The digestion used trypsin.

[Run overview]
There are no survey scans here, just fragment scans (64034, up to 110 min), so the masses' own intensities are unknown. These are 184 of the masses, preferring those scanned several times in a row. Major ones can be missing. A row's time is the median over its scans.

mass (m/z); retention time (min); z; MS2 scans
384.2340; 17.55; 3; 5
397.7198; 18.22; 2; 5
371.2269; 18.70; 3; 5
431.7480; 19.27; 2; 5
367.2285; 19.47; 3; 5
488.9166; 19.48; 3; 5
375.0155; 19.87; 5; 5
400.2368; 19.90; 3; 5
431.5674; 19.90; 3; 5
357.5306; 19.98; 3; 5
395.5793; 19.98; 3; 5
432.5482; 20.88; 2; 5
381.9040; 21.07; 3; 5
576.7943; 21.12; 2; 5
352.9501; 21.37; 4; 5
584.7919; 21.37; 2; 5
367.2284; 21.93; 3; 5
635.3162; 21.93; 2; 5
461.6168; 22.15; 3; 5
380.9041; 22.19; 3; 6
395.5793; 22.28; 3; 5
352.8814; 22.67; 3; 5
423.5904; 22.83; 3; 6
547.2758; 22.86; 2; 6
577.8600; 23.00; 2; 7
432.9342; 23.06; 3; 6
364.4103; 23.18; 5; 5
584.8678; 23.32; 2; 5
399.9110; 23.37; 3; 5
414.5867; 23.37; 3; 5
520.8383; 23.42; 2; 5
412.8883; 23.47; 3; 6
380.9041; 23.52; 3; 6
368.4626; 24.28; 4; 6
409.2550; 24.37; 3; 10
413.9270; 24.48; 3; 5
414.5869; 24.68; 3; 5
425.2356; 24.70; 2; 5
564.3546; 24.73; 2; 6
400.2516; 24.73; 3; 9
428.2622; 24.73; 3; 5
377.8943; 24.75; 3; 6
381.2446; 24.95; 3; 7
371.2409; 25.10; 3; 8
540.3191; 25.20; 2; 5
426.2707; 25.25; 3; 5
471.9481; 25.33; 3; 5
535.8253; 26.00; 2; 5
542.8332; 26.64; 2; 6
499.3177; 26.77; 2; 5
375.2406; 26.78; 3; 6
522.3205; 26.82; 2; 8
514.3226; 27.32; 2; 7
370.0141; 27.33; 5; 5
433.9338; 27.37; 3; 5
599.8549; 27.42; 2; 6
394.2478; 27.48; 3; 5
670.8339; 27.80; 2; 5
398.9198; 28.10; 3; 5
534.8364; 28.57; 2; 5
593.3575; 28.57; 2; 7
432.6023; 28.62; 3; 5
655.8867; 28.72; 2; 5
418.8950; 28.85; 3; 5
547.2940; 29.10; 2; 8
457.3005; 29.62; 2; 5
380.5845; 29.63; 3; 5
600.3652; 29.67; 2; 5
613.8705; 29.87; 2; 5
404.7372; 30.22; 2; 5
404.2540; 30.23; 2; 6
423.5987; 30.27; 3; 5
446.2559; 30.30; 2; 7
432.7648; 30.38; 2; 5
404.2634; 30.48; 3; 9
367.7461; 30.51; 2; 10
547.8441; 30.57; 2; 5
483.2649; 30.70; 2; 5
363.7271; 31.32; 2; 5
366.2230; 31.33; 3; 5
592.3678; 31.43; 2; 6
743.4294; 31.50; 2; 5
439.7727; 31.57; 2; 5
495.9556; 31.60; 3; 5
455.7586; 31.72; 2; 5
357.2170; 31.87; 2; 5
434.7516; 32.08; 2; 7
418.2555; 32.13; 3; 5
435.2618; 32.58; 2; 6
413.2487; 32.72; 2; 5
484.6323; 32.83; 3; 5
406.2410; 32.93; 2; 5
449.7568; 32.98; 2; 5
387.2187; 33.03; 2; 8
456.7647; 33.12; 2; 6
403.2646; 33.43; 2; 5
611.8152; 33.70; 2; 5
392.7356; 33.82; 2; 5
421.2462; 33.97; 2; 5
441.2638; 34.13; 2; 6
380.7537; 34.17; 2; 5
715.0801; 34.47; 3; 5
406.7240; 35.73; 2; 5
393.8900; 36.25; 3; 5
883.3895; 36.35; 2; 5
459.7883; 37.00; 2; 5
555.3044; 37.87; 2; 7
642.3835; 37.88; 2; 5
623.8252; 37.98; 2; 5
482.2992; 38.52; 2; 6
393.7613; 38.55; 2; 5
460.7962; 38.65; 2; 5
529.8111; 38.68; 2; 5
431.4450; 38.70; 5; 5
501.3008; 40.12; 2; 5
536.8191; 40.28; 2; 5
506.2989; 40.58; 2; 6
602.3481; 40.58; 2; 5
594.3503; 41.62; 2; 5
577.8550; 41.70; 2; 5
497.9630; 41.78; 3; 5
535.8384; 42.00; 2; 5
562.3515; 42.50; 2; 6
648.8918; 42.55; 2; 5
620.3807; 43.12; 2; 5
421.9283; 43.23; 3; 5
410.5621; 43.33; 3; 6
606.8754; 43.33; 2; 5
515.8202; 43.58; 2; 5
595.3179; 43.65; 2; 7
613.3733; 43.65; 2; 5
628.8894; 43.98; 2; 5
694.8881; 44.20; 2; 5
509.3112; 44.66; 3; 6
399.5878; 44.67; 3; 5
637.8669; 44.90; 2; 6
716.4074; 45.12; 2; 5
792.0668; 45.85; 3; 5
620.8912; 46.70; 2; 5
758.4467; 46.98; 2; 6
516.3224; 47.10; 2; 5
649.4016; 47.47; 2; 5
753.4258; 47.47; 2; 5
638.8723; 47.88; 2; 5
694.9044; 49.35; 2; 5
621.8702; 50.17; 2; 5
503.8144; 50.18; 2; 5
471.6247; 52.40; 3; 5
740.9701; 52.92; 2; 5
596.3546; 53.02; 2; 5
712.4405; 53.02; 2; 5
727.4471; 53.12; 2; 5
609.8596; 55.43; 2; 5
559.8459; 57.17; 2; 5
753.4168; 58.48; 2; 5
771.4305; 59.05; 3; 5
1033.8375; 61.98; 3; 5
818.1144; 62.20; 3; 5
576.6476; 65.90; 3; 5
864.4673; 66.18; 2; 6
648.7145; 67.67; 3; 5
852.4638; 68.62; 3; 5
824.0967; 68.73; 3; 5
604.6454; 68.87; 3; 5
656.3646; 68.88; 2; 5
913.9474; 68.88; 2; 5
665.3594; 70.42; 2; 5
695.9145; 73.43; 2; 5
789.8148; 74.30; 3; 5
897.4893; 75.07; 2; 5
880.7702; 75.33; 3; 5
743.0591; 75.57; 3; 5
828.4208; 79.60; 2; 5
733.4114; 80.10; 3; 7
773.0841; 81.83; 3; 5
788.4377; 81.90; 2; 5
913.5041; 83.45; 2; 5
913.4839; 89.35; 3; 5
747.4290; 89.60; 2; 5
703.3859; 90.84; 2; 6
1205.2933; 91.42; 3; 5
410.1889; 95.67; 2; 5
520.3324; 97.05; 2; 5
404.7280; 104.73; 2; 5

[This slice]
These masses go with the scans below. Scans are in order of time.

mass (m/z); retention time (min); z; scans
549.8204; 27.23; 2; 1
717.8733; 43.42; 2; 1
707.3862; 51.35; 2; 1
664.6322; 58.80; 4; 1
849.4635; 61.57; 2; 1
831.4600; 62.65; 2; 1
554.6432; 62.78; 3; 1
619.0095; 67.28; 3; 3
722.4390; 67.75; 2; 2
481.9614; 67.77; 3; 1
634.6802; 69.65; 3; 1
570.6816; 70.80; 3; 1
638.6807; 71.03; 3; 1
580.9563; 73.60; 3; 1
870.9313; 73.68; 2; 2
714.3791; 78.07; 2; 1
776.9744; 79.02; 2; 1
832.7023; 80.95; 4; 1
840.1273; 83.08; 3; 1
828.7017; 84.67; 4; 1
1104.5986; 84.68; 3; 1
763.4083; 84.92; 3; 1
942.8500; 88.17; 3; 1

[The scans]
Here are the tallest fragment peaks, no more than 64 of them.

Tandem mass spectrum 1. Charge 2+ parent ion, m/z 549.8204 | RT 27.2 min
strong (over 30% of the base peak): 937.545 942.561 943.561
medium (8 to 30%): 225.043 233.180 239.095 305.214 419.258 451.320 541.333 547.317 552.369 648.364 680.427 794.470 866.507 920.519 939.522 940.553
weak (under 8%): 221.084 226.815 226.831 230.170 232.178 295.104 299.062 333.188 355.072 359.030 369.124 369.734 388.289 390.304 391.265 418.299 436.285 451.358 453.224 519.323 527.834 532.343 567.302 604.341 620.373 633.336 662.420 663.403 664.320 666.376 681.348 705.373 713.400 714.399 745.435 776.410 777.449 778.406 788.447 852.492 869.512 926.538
Fragment matches:
305.21  intact tag
532.34  b2
567.30  y5
681.35  y6
418.30  b1
664.32  y6-NH3
333.19  y3
390.30  a1
453.22  y4-NH3
Sequence: [+304.2071]-INPHSAR (0.80)

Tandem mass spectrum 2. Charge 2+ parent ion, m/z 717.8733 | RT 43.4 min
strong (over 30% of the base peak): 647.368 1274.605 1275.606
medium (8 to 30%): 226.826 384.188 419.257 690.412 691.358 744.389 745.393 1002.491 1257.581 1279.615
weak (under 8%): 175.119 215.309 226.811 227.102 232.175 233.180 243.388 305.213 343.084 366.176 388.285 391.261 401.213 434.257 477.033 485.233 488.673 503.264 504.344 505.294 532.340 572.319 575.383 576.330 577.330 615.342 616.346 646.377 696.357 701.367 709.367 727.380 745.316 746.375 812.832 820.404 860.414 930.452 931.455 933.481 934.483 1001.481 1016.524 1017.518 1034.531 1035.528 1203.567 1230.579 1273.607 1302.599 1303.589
Fragment matches:
744.39  y6
384.19  y3-NH3
691.36  b4
434.26  b1
820.40  b5
175.12  y1
401.21  y3
1035.53  b7 13C
615.34  y5
1034.53  b7
1001.48  y9
933.48  b6
709.37  precursor-NH3^2+
576.33  b3
931.46  y8 13C
505.29  b2
305.21  intact tag
930.45  y8
1016.52  b7-H2O
485.23  y4-NH3
Sequence: [+304.2071]-EAADELTPER (0.99)

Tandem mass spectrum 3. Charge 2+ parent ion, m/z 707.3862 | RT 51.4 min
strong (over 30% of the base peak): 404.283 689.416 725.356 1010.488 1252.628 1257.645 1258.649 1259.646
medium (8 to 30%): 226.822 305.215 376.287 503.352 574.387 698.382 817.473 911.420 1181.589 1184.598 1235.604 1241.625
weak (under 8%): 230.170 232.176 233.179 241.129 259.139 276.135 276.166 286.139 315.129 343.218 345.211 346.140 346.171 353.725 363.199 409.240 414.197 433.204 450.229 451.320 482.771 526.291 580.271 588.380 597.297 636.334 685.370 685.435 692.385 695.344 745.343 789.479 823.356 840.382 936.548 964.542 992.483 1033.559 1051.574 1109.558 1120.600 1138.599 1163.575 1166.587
Fragment matches:
725.36  y6
1010.49  y9
404.28  b1
689.42  b4
817.47  b5
503.35  b2
376.29  a1
911.42  y8
698.38  precursor-H2O^2+
574.39  b3
305.22  intact tag
840.38  y7
964.54  b6
259.14  y2-NH3
433.20  y4-NH3
450.23  y4
1051.57  b7
597.30  y5
580.27  y5-NH3
276.17  y2
346.17  y3-NH3
363.20  y3
1033.56  b7-H2O
823.36  y7-NH3
936.55  a6
1120.60  b8-H2O
315.13  ADQ internal
1138.60  b8
286.14  VAD internal
414.20  VADQ internal
789.48  a5
276.14  QF internal
992.48  y9-H2O
Sequence: [+304.2071]-VVADQFSSTR (0.99)

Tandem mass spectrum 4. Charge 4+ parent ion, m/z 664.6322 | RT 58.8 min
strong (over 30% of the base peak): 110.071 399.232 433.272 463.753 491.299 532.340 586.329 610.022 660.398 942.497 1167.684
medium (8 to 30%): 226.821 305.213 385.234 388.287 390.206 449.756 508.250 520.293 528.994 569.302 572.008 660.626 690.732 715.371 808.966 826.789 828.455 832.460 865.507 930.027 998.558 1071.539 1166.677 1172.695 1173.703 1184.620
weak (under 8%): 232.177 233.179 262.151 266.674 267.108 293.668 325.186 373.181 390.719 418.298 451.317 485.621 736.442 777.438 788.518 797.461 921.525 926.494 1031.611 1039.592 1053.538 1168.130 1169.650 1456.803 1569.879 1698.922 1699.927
Fragment matches:
586.33  y5
660.40  b3
463.75  b5^2+
491.30  b7^3+
399.23  b4^2+
433.27  b1
532.34  b2
942.50  y8
610.02  b10^3+
110.07  imm H
715.37  y6
528.99  b8^3+
1071.54  y9
865.51  y12^2+
572.01  b9^3+
808.97  y11^2+
520.29  b6^2+
305.21  intact tag
930.03  y13^2+
1184.62  y10
828.46  y7
998.56  y14^2+
690.73  b12^3+
508.25  QHEL internal
569.30  y5-NH3
390.21  y3
788.52  ELK[+304.2071]L internal
267.11  HE internal
325.19  PVQ internal
293.67  y5^2+
390.72  b4-NH3^2+
736.44  b7^2+
373.18  y3-NH3
926.49  b5
1039.59  b6
797.46  b4
1053.54  y9-H2O
262.15  y2
Sequence: [+304.2071]-QVQHELK[+304.2071]LENIEPVQSR (0.99)

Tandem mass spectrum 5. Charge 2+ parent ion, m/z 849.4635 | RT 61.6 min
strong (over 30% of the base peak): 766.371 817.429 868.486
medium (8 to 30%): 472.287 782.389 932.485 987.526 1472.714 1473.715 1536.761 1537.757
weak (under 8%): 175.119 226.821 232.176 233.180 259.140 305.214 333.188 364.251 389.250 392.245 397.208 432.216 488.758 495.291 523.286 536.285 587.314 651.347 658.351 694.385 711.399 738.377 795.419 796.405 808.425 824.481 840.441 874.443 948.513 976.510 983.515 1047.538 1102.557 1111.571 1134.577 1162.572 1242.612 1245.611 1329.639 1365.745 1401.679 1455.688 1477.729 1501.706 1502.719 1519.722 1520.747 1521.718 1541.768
Fragment matches:
987.53  y9
711.40  b3
333.19  y3
175.12  y1
824.48  b4
874.44  y8
305.21  intact tag
1102.56  y10
1365.75  b9
Sequence: [+304.2071]-KYDIPVVMDSAR (0.40) or K[+304.2071]YDIPVVMDSAR (0.25)

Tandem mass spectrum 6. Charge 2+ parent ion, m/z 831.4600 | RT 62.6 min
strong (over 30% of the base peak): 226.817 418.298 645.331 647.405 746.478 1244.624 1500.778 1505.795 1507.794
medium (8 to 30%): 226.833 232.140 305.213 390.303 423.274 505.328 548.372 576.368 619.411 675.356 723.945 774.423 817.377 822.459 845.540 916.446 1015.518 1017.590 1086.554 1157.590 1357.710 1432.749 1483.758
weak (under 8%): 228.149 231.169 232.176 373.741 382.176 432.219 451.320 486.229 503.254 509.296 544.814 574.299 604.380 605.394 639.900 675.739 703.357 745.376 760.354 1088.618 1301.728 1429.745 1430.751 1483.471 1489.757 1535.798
Fragment matches:
645.33  y7
1244.62  y14
418.30  b1
746.48  b5
647.41  b4
1017.59  b8
817.38  y9
916.45  y10
232.14  y2
505.33  b2
1086.55  y12
548.37  a3
1157.59  y13
305.21  intact tag
822.46  precursor-H2O^2+
845.54  b6
576.37  b3
1015.52  y11
390.30  a1
619.41  a4
1088.62  b9
432.22  y4
760.35  y8
486.23  y5-NH3
1301.73  b12
574.30  y6
503.25  y5
Sequence: [+304.2071]-LSAAVVGDAAAAEGR (0.99)

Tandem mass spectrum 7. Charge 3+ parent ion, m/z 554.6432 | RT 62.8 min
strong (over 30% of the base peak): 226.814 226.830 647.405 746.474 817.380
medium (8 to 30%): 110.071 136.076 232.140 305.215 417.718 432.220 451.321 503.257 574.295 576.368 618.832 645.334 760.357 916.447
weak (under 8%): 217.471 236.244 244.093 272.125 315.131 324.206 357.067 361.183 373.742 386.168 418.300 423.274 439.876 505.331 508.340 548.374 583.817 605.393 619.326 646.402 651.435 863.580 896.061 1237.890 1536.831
The same neutral mass as scan 6, at another charge and at about the same time. Shared peaks include that scan's y2, y4, y5, y6, y7, y8, y9 and y10.
Fragment matches:
647.41  b4
746.47  b5
817.38  y9
576.37  b3
503.26  y5
574.30  y6
645.33  y7
232.14  y2
916.45  y10
760.36  y8
432.22  y4
305.22  intact tag
418.30  b1
548.37  a3
505.33  b2
244.09  GDA internal
361.18  y3
272.13  VGD internal
315.13  GDAA internal
Sequence: [+304.2071]-LSAAVVGDAAAAEGR (0.99)

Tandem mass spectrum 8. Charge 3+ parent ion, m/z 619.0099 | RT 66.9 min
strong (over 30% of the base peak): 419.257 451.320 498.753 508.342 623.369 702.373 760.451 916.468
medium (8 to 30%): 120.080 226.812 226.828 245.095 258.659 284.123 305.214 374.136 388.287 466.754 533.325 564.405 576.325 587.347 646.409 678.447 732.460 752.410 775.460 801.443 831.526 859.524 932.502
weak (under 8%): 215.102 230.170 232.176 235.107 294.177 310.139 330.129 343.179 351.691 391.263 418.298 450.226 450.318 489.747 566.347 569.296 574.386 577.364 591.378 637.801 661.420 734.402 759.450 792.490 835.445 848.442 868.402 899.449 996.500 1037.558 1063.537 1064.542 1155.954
Fragment matches:
760.45  b4
451.32  y1
498.75  y6^2+
508.34  y2
623.37  y3
533.33  b2
859.52  b5
305.21  intact tag
646.41  b3
752.41  y4
245.10  PM[+15.9949] internal
466.75  y6-CH4SO^2+
932.50  y6-CH4SO
831.53  a5
374.14  PM[+15.9949]E internal
732.46  a4
835.45  y5-CH4SO
418.30  b1
450.23  y5^2+
996.50  y6
489.75  y6-H2O^2+
734.40  y4-H2O
899.45  y5
Sequence: [+304.2071]-LDLNVPM[+15.9949]EDGK[+304.2071] (0.70) or [+304.2071]-LDLNVPM[+15.9949]EN[+0.9840]GK[+304.2071] (0.15)
Another precursor seems to contribute: [+304.2071]-NPADVDFNNLK[+304.2071] [z=3] - y2 564.41, b3 587.35, y3 678.45, b4 702.37, y4 792.49, b5 801.44, b6 916.47, b7 1063.54

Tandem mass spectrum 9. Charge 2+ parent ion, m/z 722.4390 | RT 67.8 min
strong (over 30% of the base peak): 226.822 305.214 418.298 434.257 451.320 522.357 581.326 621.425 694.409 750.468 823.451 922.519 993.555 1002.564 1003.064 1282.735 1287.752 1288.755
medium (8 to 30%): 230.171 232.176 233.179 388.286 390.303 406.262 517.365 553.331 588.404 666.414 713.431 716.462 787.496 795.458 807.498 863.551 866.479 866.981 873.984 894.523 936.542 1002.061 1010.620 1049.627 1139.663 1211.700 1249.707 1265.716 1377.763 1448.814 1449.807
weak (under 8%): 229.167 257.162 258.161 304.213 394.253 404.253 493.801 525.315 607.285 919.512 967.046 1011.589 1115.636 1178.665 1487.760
Fragment matches:
823.45  b4
434.26  b1
451.32  y1
922.52  b5
522.36  y2
993.56  b6
581.33  b2
694.41  b3
750.47  y4
621.43  y3
305.21  intact tag
1010.62  y6
863.55  y5
666.41  a3
406.26  a1
553.33  a2
795.46  a4
894.52  a5
713.43  precursor-H2O^2+
Sequence: [+304.2071]-EFIEVAK[+304.2071] (0.99)

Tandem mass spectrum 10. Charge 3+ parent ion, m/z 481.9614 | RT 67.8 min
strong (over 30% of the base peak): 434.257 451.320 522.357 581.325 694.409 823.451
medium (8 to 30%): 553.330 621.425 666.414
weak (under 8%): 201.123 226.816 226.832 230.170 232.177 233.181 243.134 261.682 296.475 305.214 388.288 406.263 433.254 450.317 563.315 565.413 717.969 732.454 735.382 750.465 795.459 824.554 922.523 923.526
Same neutral mass as scan 9, at another charge and at about the same time. Recurring here: scan 9's b2, b3, b4, b5, y1, y2, y3 and y4.
Fragment matches:
581.33  b2
522.36  y2
451.32  y1
823.45  b4
434.26  b1
694.41  b3
621.43  y3
553.33  a2
666.41  a3
305.21  intact tag
750.47  y4
795.46  a4
406.26  a1
261.68  y2^2+
243.13  IE internal
732.45  y4-H2O
563.32  b2-H2O
923.53  b5 13C
922.52  b5
Sequence: [+304.2071]-EFIEVAK[+304.2071] (0.99)

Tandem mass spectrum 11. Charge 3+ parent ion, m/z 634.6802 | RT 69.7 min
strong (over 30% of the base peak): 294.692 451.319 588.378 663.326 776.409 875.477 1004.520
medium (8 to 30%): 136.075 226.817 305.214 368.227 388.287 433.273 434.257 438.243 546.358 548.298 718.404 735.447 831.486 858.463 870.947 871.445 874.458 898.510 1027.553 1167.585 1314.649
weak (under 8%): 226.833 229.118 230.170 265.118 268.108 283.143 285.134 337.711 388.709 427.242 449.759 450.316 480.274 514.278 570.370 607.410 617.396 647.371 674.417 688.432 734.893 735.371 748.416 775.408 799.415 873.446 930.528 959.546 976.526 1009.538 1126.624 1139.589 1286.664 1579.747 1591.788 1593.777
Fragment matches:
451.32  y1
776.41  b5
663.33  b4
588.38  y2
1004.52  b7
294.69  y2^2+
875.48  b6
735.45  y3
136.08  imm Y
1167.59  b8
368.23  y3^2+
434.26  b1
898.51  y4
1027.55  y5
548.30  b3
305.21  intact tag
1314.65  b9
285.13  FH internal
514.28  y5^2+
449.76  y4^2+
976.53  a7
748.42  a5
1139.59  a8
1009.54  y5-H2O
1286.66  a9
229.12  DL internal
734.89  y10^2+
1126.62  y6
570.37  y2-H2O
Sequence: [+304.2071]-EGGDLVEYFHK[+304.2071] (0.99)

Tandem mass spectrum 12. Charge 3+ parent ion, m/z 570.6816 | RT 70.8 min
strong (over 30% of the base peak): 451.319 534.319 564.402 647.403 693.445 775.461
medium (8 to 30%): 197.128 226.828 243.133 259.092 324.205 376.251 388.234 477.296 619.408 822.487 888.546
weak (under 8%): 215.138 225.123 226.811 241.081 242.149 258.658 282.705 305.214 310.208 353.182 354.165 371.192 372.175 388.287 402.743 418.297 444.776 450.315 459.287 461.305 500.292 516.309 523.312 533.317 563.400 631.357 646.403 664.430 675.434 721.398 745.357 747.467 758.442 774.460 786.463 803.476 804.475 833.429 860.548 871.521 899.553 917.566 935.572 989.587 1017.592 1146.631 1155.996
Fragment matches:
534.32  b3
451.32  y1
775.46  b5
647.40  b4
564.40  y2
693.45  y3
619.41  a4
822.49  y4
376.25  b1
243.13  LE internal
888.55  b6
477.30  b2
259.09  EE internal
675.43  y3-H2O
305.21  intact tag
935.57  y5
747.47  a5
516.31  b3-H2O
215.14  LE-CO internal
804.48  y4-H2O
372.18  LEE internal
241.08  EE-H2O internal
1017.59  b7
225.12  LE-H2O internal
242.15  IQ internal
282.71  y2^2+
1146.63  b8
354.17  LEE-H2O internal
353.18  QLE-H2O internal
371.19  QLE internal
459.29  b2-H2O
523.31  y6-H2O^2+
860.55  a6
871.52  b6-NH3
989.59  a7
758.44  b5-NH3
402.74  y4-H2O^2+
917.57  y5-H2O
Sequence: [+304.2071]-ATGIQLEELK[+304.2071] (0.99)

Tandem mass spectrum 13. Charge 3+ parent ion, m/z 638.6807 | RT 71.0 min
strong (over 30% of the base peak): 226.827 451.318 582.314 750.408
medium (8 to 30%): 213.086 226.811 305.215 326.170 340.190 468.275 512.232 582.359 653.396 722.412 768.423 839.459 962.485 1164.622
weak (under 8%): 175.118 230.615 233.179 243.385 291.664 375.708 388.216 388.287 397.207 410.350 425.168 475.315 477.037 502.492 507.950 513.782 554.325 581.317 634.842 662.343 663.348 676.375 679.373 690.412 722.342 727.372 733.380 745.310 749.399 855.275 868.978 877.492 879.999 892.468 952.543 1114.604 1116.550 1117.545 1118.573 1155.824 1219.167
Fragment matches:
582.31  b2
750.41  b4
451.32  y1
768.42  y4
213.09  PD internal
653.40  y3
512.23  PDLAD internal
326.17  PDL internal
582.36  y2
468.28  b1
722.41  a4
962.49  b6
1164.62  y8
839.46  y5
305.22  intact tag
375.71  y4-H2O^2+
397.21  APDL internal
679.37  b3
554.33  a2
662.34  b3-NH3
733.38  b4-NH3
952.54  y6
Sequence: [+304.2071]-YNPAPDLADAMK[+304.2071] (0.99)

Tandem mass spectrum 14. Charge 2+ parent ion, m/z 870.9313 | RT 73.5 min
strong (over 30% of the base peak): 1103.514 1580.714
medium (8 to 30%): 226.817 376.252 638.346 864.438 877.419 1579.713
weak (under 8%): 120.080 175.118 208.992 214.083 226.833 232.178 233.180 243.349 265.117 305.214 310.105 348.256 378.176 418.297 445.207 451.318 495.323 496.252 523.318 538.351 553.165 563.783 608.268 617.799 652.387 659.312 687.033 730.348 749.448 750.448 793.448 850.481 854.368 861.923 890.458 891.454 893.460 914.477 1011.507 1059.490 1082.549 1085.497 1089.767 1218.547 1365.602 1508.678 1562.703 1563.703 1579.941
Fragment matches:
1103.51  y9
638.35  b3
376.25  b1
877.42  y7
864.44  b5
1085.50  y9-H2O
175.12  y1
120.08  imm F
523.32  b2
861.92  precursor-H2O^2+
305.21  intact tag
445.21  PEFA internal
1365.60  y11
1011.51  b6
1082.55  b7
378.18  y3-NH3
730.35  y6
1218.55  y10
495.32  a2
348.26  a1
608.27  PEFAY internal
659.31  y5
265.12  YT internal
496.25  y4
Sequence: [+304.2071]-AFDPEFAYTYGR (0.99)

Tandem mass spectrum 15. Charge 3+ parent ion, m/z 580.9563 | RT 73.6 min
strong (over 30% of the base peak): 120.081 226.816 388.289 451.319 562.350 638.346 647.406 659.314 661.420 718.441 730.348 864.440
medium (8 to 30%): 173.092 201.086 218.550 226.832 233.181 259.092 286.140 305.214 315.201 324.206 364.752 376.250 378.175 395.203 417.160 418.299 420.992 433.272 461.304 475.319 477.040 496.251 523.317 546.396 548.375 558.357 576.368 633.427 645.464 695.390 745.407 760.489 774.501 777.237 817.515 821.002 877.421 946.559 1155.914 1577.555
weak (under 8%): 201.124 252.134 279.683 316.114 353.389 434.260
The same neutral mass as scan 14, in a different charge state and at about the same time. The peaks in common include that scan's b1, b2, b3, b5, y4, y5, y6 and y7.
Fragment matches:
638.35  b3
864.44  b5
659.31  y5
730.35  y6
120.08  imm F
877.42  y7
305.21  intact tag
496.25  y4
376.25  b1
523.32  b2
378.18  y3-NH3
395.20  y3
Sequence: [+304.2071]-AFDPEFAYTYGR (0.99)

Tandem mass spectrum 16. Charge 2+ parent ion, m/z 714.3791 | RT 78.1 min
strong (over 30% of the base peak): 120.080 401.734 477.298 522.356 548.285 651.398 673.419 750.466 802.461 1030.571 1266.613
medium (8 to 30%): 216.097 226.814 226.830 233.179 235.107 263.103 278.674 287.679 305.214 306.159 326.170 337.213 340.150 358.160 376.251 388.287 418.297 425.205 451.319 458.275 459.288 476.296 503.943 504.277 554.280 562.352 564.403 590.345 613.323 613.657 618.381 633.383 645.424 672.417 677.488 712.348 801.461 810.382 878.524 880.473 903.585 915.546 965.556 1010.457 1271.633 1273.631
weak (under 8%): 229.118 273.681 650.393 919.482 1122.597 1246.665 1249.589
Fragment matches:
548.29  y4
120.08  imm F
306.16  y2
305.21  intact tag
880.47  b5
1010.46  y8
418.30  b1
618.38  b3
810.38  y6
1122.60  b7
Sequence: [+304.2071]-IAEFDLEMR (0.90)
Another precursor seems to contribute: [+304.2071]-ATPVELDFSQVEK[+304.2071]A [z=3] - b2 477.30, y2 522.36, y3 651.40, b4 673.42, y4 750.47, b5 802.46, y5 878.52, b6 915.55, y6 965.56, b7 1030.57

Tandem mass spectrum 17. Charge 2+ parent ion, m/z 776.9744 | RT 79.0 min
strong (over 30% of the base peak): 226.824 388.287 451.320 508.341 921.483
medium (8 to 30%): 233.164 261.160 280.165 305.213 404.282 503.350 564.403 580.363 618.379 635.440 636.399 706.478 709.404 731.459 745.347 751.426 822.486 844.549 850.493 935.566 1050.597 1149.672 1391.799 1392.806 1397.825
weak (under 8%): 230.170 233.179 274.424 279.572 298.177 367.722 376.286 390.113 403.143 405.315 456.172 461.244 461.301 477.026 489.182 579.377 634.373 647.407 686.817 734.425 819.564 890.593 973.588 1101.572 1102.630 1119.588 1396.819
Fragment matches:
451.32  y1
618.38  b3
305.21  intact tag
731.46  b4
404.28  b1
709.40  y3
503.35  b2
1149.67  y7
844.55  b5
580.36  y2
1050.60  y6
935.57  y5
822.49  y4
376.29  a1
1102.63  b7
973.59  b6
Sequence: [+304.2071]-VVDLIEEK[+304.2071] (0.99)

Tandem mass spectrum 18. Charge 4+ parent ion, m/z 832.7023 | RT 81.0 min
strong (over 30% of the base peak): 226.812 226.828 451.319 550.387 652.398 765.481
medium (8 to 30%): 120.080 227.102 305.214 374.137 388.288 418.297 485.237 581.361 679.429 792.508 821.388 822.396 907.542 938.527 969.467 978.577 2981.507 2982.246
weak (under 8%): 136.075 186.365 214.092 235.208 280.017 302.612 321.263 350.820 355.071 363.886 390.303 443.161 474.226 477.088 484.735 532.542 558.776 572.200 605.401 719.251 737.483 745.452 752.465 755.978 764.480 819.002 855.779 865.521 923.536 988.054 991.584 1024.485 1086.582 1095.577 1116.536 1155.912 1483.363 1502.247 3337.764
Fragment matches:
765.48  b4
652.40  b3
451.32  y1
550.39  y2
418.30  b1
978.58  y6
679.43  y3
581.36  b2
374.14  PEM[+15.9949] internal
907.54  y5
792.51  y4
227.10  PE internal
305.21  intact tag
991.58  b6
390.30  a1
865.52  y10^2+
719.25  PEM[+15.9949]SEE internal
737.48  a4
1086.58  y14-H2O^2+
752.47  GYK[+304.2071]V internal
136.08  imm Y
Sequence: [+304.2071]-IYALPEM[+15.9949]SEEDGYK[+304.2071]VADLEVK[+304.2071] (0.99)

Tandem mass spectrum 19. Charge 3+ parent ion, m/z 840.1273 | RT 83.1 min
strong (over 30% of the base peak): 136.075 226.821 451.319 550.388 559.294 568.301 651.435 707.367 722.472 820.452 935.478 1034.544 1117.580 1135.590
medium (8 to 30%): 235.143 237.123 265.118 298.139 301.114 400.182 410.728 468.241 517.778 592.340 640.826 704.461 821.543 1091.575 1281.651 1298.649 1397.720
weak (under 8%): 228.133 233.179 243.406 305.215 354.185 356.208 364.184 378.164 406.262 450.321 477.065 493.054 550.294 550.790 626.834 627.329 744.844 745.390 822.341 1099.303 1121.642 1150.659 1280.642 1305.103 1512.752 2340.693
Fragment matches:
451.32  y1
722.47  y4
935.48  b5
707.37  b3
550.39  y2
651.44  y3
1117.58  b7-H2O
820.45  b4
1034.54  b6
1135.59  b7
136.08  imm Y
821.54  y5
704.46  y4-H2O
400.18  VDGQ internal
1298.65  b8
301.11  DGQ internal
1397.72  b9
592.34  b2
265.12  TY internal
1281.65  b8-H2O 13C
237.12  TY-CO internal
305.22  intact tag
406.26  b1
1280.64  b8-H2O
1512.75  b10
1121.64  y8
364.18  VTY internal
378.16  YVD internal
228.13  QV internal
Sequence: [+304.2071]-TWDIDVTYVDGQVATVK[+304.2071] (0.99)

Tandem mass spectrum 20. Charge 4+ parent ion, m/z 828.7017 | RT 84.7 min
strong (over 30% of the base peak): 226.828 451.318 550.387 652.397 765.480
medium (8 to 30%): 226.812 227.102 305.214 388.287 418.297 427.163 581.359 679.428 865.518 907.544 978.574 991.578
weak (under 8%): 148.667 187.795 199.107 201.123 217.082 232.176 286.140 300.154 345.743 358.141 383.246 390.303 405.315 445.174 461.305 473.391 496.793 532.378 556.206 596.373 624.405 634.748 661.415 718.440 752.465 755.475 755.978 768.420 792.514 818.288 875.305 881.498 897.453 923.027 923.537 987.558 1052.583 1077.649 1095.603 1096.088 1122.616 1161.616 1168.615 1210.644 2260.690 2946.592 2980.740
Relative to scan 18, this peptide measures about 16.00 Da lighter. Shared peaks include that scan's b6, y1, y2, y3, y4, y5, y6 and y10^2+.
Fragment matches:
765.48  b4
652.40  b3
451.32  y1
550.39  y2
679.43  y3
227.10  PE internal
991.58  b6
581.36  b2
418.30  b1
907.54  y5
978.57  y6
305.21  intact tag
865.52  y10^2+
792.51  y4
755.98  y8^2+ 13C
923.54  y11^2+ 13C
755.48  y8^2+
1122.62  b7
718.44  K[+304.2071]VAD internal
1077.65  y7
358.14  PEM internal
987.56  y12^2+
923.03  y11^2+
752.47  GYK[+304.2071]V internal
596.37  YK[+304.2071] internal
768.42  DGYK[+304.2071] internal
445.17  PEMS internal
624.41  a3
217.08  SE internal
390.30  a1
661.42  y3-H2O
532.38  y2-H2O
286.14  VAD internal
199.11  PE-CO internal
300.15  ADL internal
Sequence: [+304.2071]-IYALPEMSEEDGYK[+304.2071]VADLEVK[+304.2071] (0.99)

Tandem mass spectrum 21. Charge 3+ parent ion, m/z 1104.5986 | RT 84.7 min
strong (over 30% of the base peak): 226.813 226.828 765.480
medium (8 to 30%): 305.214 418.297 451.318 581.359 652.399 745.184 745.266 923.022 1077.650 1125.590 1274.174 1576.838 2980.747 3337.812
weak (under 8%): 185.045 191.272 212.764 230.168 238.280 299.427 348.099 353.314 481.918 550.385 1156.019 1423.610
Same neutral mass as scan 20, at another charge and at about the same time. The peaks in common include scan 20's b1, b2, b3, b4, y1, y2, y7 and y11^2+.
Fragment matches:
765.48  b4
652.40  b3
451.32  y1
418.30  b1
305.21  intact tag
923.02  y11^2+
1077.65  y7
1274.17  y17^2+
581.36  b2
550.39  y2
Sequence: [+304.2071]-IYALPEMSEEDGYK[+304.2071]VADLEVK[+304.2071] (0.90)

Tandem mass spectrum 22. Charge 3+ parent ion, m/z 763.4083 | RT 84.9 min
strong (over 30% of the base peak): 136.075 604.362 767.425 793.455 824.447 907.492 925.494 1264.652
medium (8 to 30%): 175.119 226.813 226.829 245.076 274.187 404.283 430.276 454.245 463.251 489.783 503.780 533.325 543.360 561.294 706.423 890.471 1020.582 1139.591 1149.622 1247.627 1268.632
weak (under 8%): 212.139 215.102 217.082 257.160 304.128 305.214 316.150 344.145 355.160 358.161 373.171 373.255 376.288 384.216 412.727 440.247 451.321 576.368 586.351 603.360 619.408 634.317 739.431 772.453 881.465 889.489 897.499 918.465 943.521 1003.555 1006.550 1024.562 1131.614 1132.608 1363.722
Fragment matches:
907.49  y8
604.36  b3
767.43  b4
824.45  b5
793.46  y7
1264.65  y11
925.49  b6
136.08  imm Y
533.33  b2
430.28  y4
1020.58  y9
543.36  y5
706.42  y6
404.28  b1
890.47  y8-NH3
274.19  y2
175.12  y1
245.08  DE internal
1149.62  y10
1139.59  b8
1268.63  b9
1247.63  y11-NH3
739.43  a4
1024.56  b7
373.17  GTVD internal
1003.56  y9-NH3
215.10  VD internal
576.37  a3
344.15  VDE internal
1363.72  y12
316.15  TVD internal
1006.55  b7-H2O
897.50  a6
1132.61  y10-NH3
373.26  y3
1131.61  y10-H2O
586.35  b3-H2O
889.49  y8-H2O
257.16  y2-NH3
217.08  DE-CO internal
376.29  a1
305.21  intact tag
358.16  DEL internal
Sequence: [+304.2071]-VEAYGTVDELNSYLGVVR (0.99)

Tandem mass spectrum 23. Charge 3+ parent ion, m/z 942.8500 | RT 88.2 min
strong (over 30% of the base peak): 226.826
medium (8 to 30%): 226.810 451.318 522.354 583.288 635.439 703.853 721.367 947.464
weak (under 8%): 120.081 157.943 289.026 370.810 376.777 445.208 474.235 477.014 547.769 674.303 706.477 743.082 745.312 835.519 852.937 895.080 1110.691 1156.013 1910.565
Fragment matches:
721.37  b4
522.35  y2
451.32  y1
947.46  b6
635.44  y3
706.48  y4
445.21  PEFA internal
120.08  imm F
835.52  y5
Sequence: [+304.2071]-AESEPEFAQLINATSVEAIAK[+304.2071] (0.90)

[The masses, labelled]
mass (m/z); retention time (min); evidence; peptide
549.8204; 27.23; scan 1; [+304.2071]-INPHSAR (uncertain)
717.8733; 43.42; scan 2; [+304.2071]-EAADELTPER
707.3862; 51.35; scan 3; [+304.2071]-VVADQFSSTR
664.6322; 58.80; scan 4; [+304.2071]-QVQHELK[+304.2071]LENIEPVQSR
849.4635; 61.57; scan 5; [+304.2071]-KYDIPVVMDSAR (only a guess)
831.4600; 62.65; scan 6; [+304.2071]-LSAAVVGDAAAAEGR
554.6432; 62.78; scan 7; [+304.2071]-LSAAVVGDAAAAEGR
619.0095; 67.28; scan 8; [+304.2071]-LDLNVPM[+15.9949]EDGK[+304.2071] (uncertain)
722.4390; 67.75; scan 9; [+304.2071]-EFIEVAK[+304.2071]
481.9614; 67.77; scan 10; [+304.2071]-EFIEVAK[+304.2071]
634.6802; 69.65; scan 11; [+304.2071]-EGGDLVEYFHK[+304.2071]
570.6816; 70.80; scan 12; [+304.2071]-ATGIQLEELK[+304.2071]
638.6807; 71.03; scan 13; [+304.2071]-YNPAPDLADAMK[+304.2071]
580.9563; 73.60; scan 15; [+304.2071]-AFDPEFAYTYGR
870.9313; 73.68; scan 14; [+304.2071]-AFDPEFAYTYGR
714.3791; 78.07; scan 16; [+304.2071]-IAEFDLEMR
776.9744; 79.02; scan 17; [+304.2071]-VVDLIEEK[+304.2071]
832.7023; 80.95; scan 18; [+304.2071]-IYALPEM[+15.9949]SEEDGYK[+304.2071]VADLEVK[+304.2071]
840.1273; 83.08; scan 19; [+304.2071]-TWDIDVTYVDGQVATVK[+304.2071]
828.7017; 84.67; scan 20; [+304.2071]-IYALPEMSEEDGYK[+304.2071]VADLEVK[+304.2071]
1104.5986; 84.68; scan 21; [+304.2071]-IYALPEMSEEDGYK[+304.2071]VADLEVK[+304.2071]
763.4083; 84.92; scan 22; [+304.2071]-VEAYGTVDELNSYLGVVR
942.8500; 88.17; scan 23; [+304.2071]-AESEPEFAQLINATSVEAIAK[+304.2071]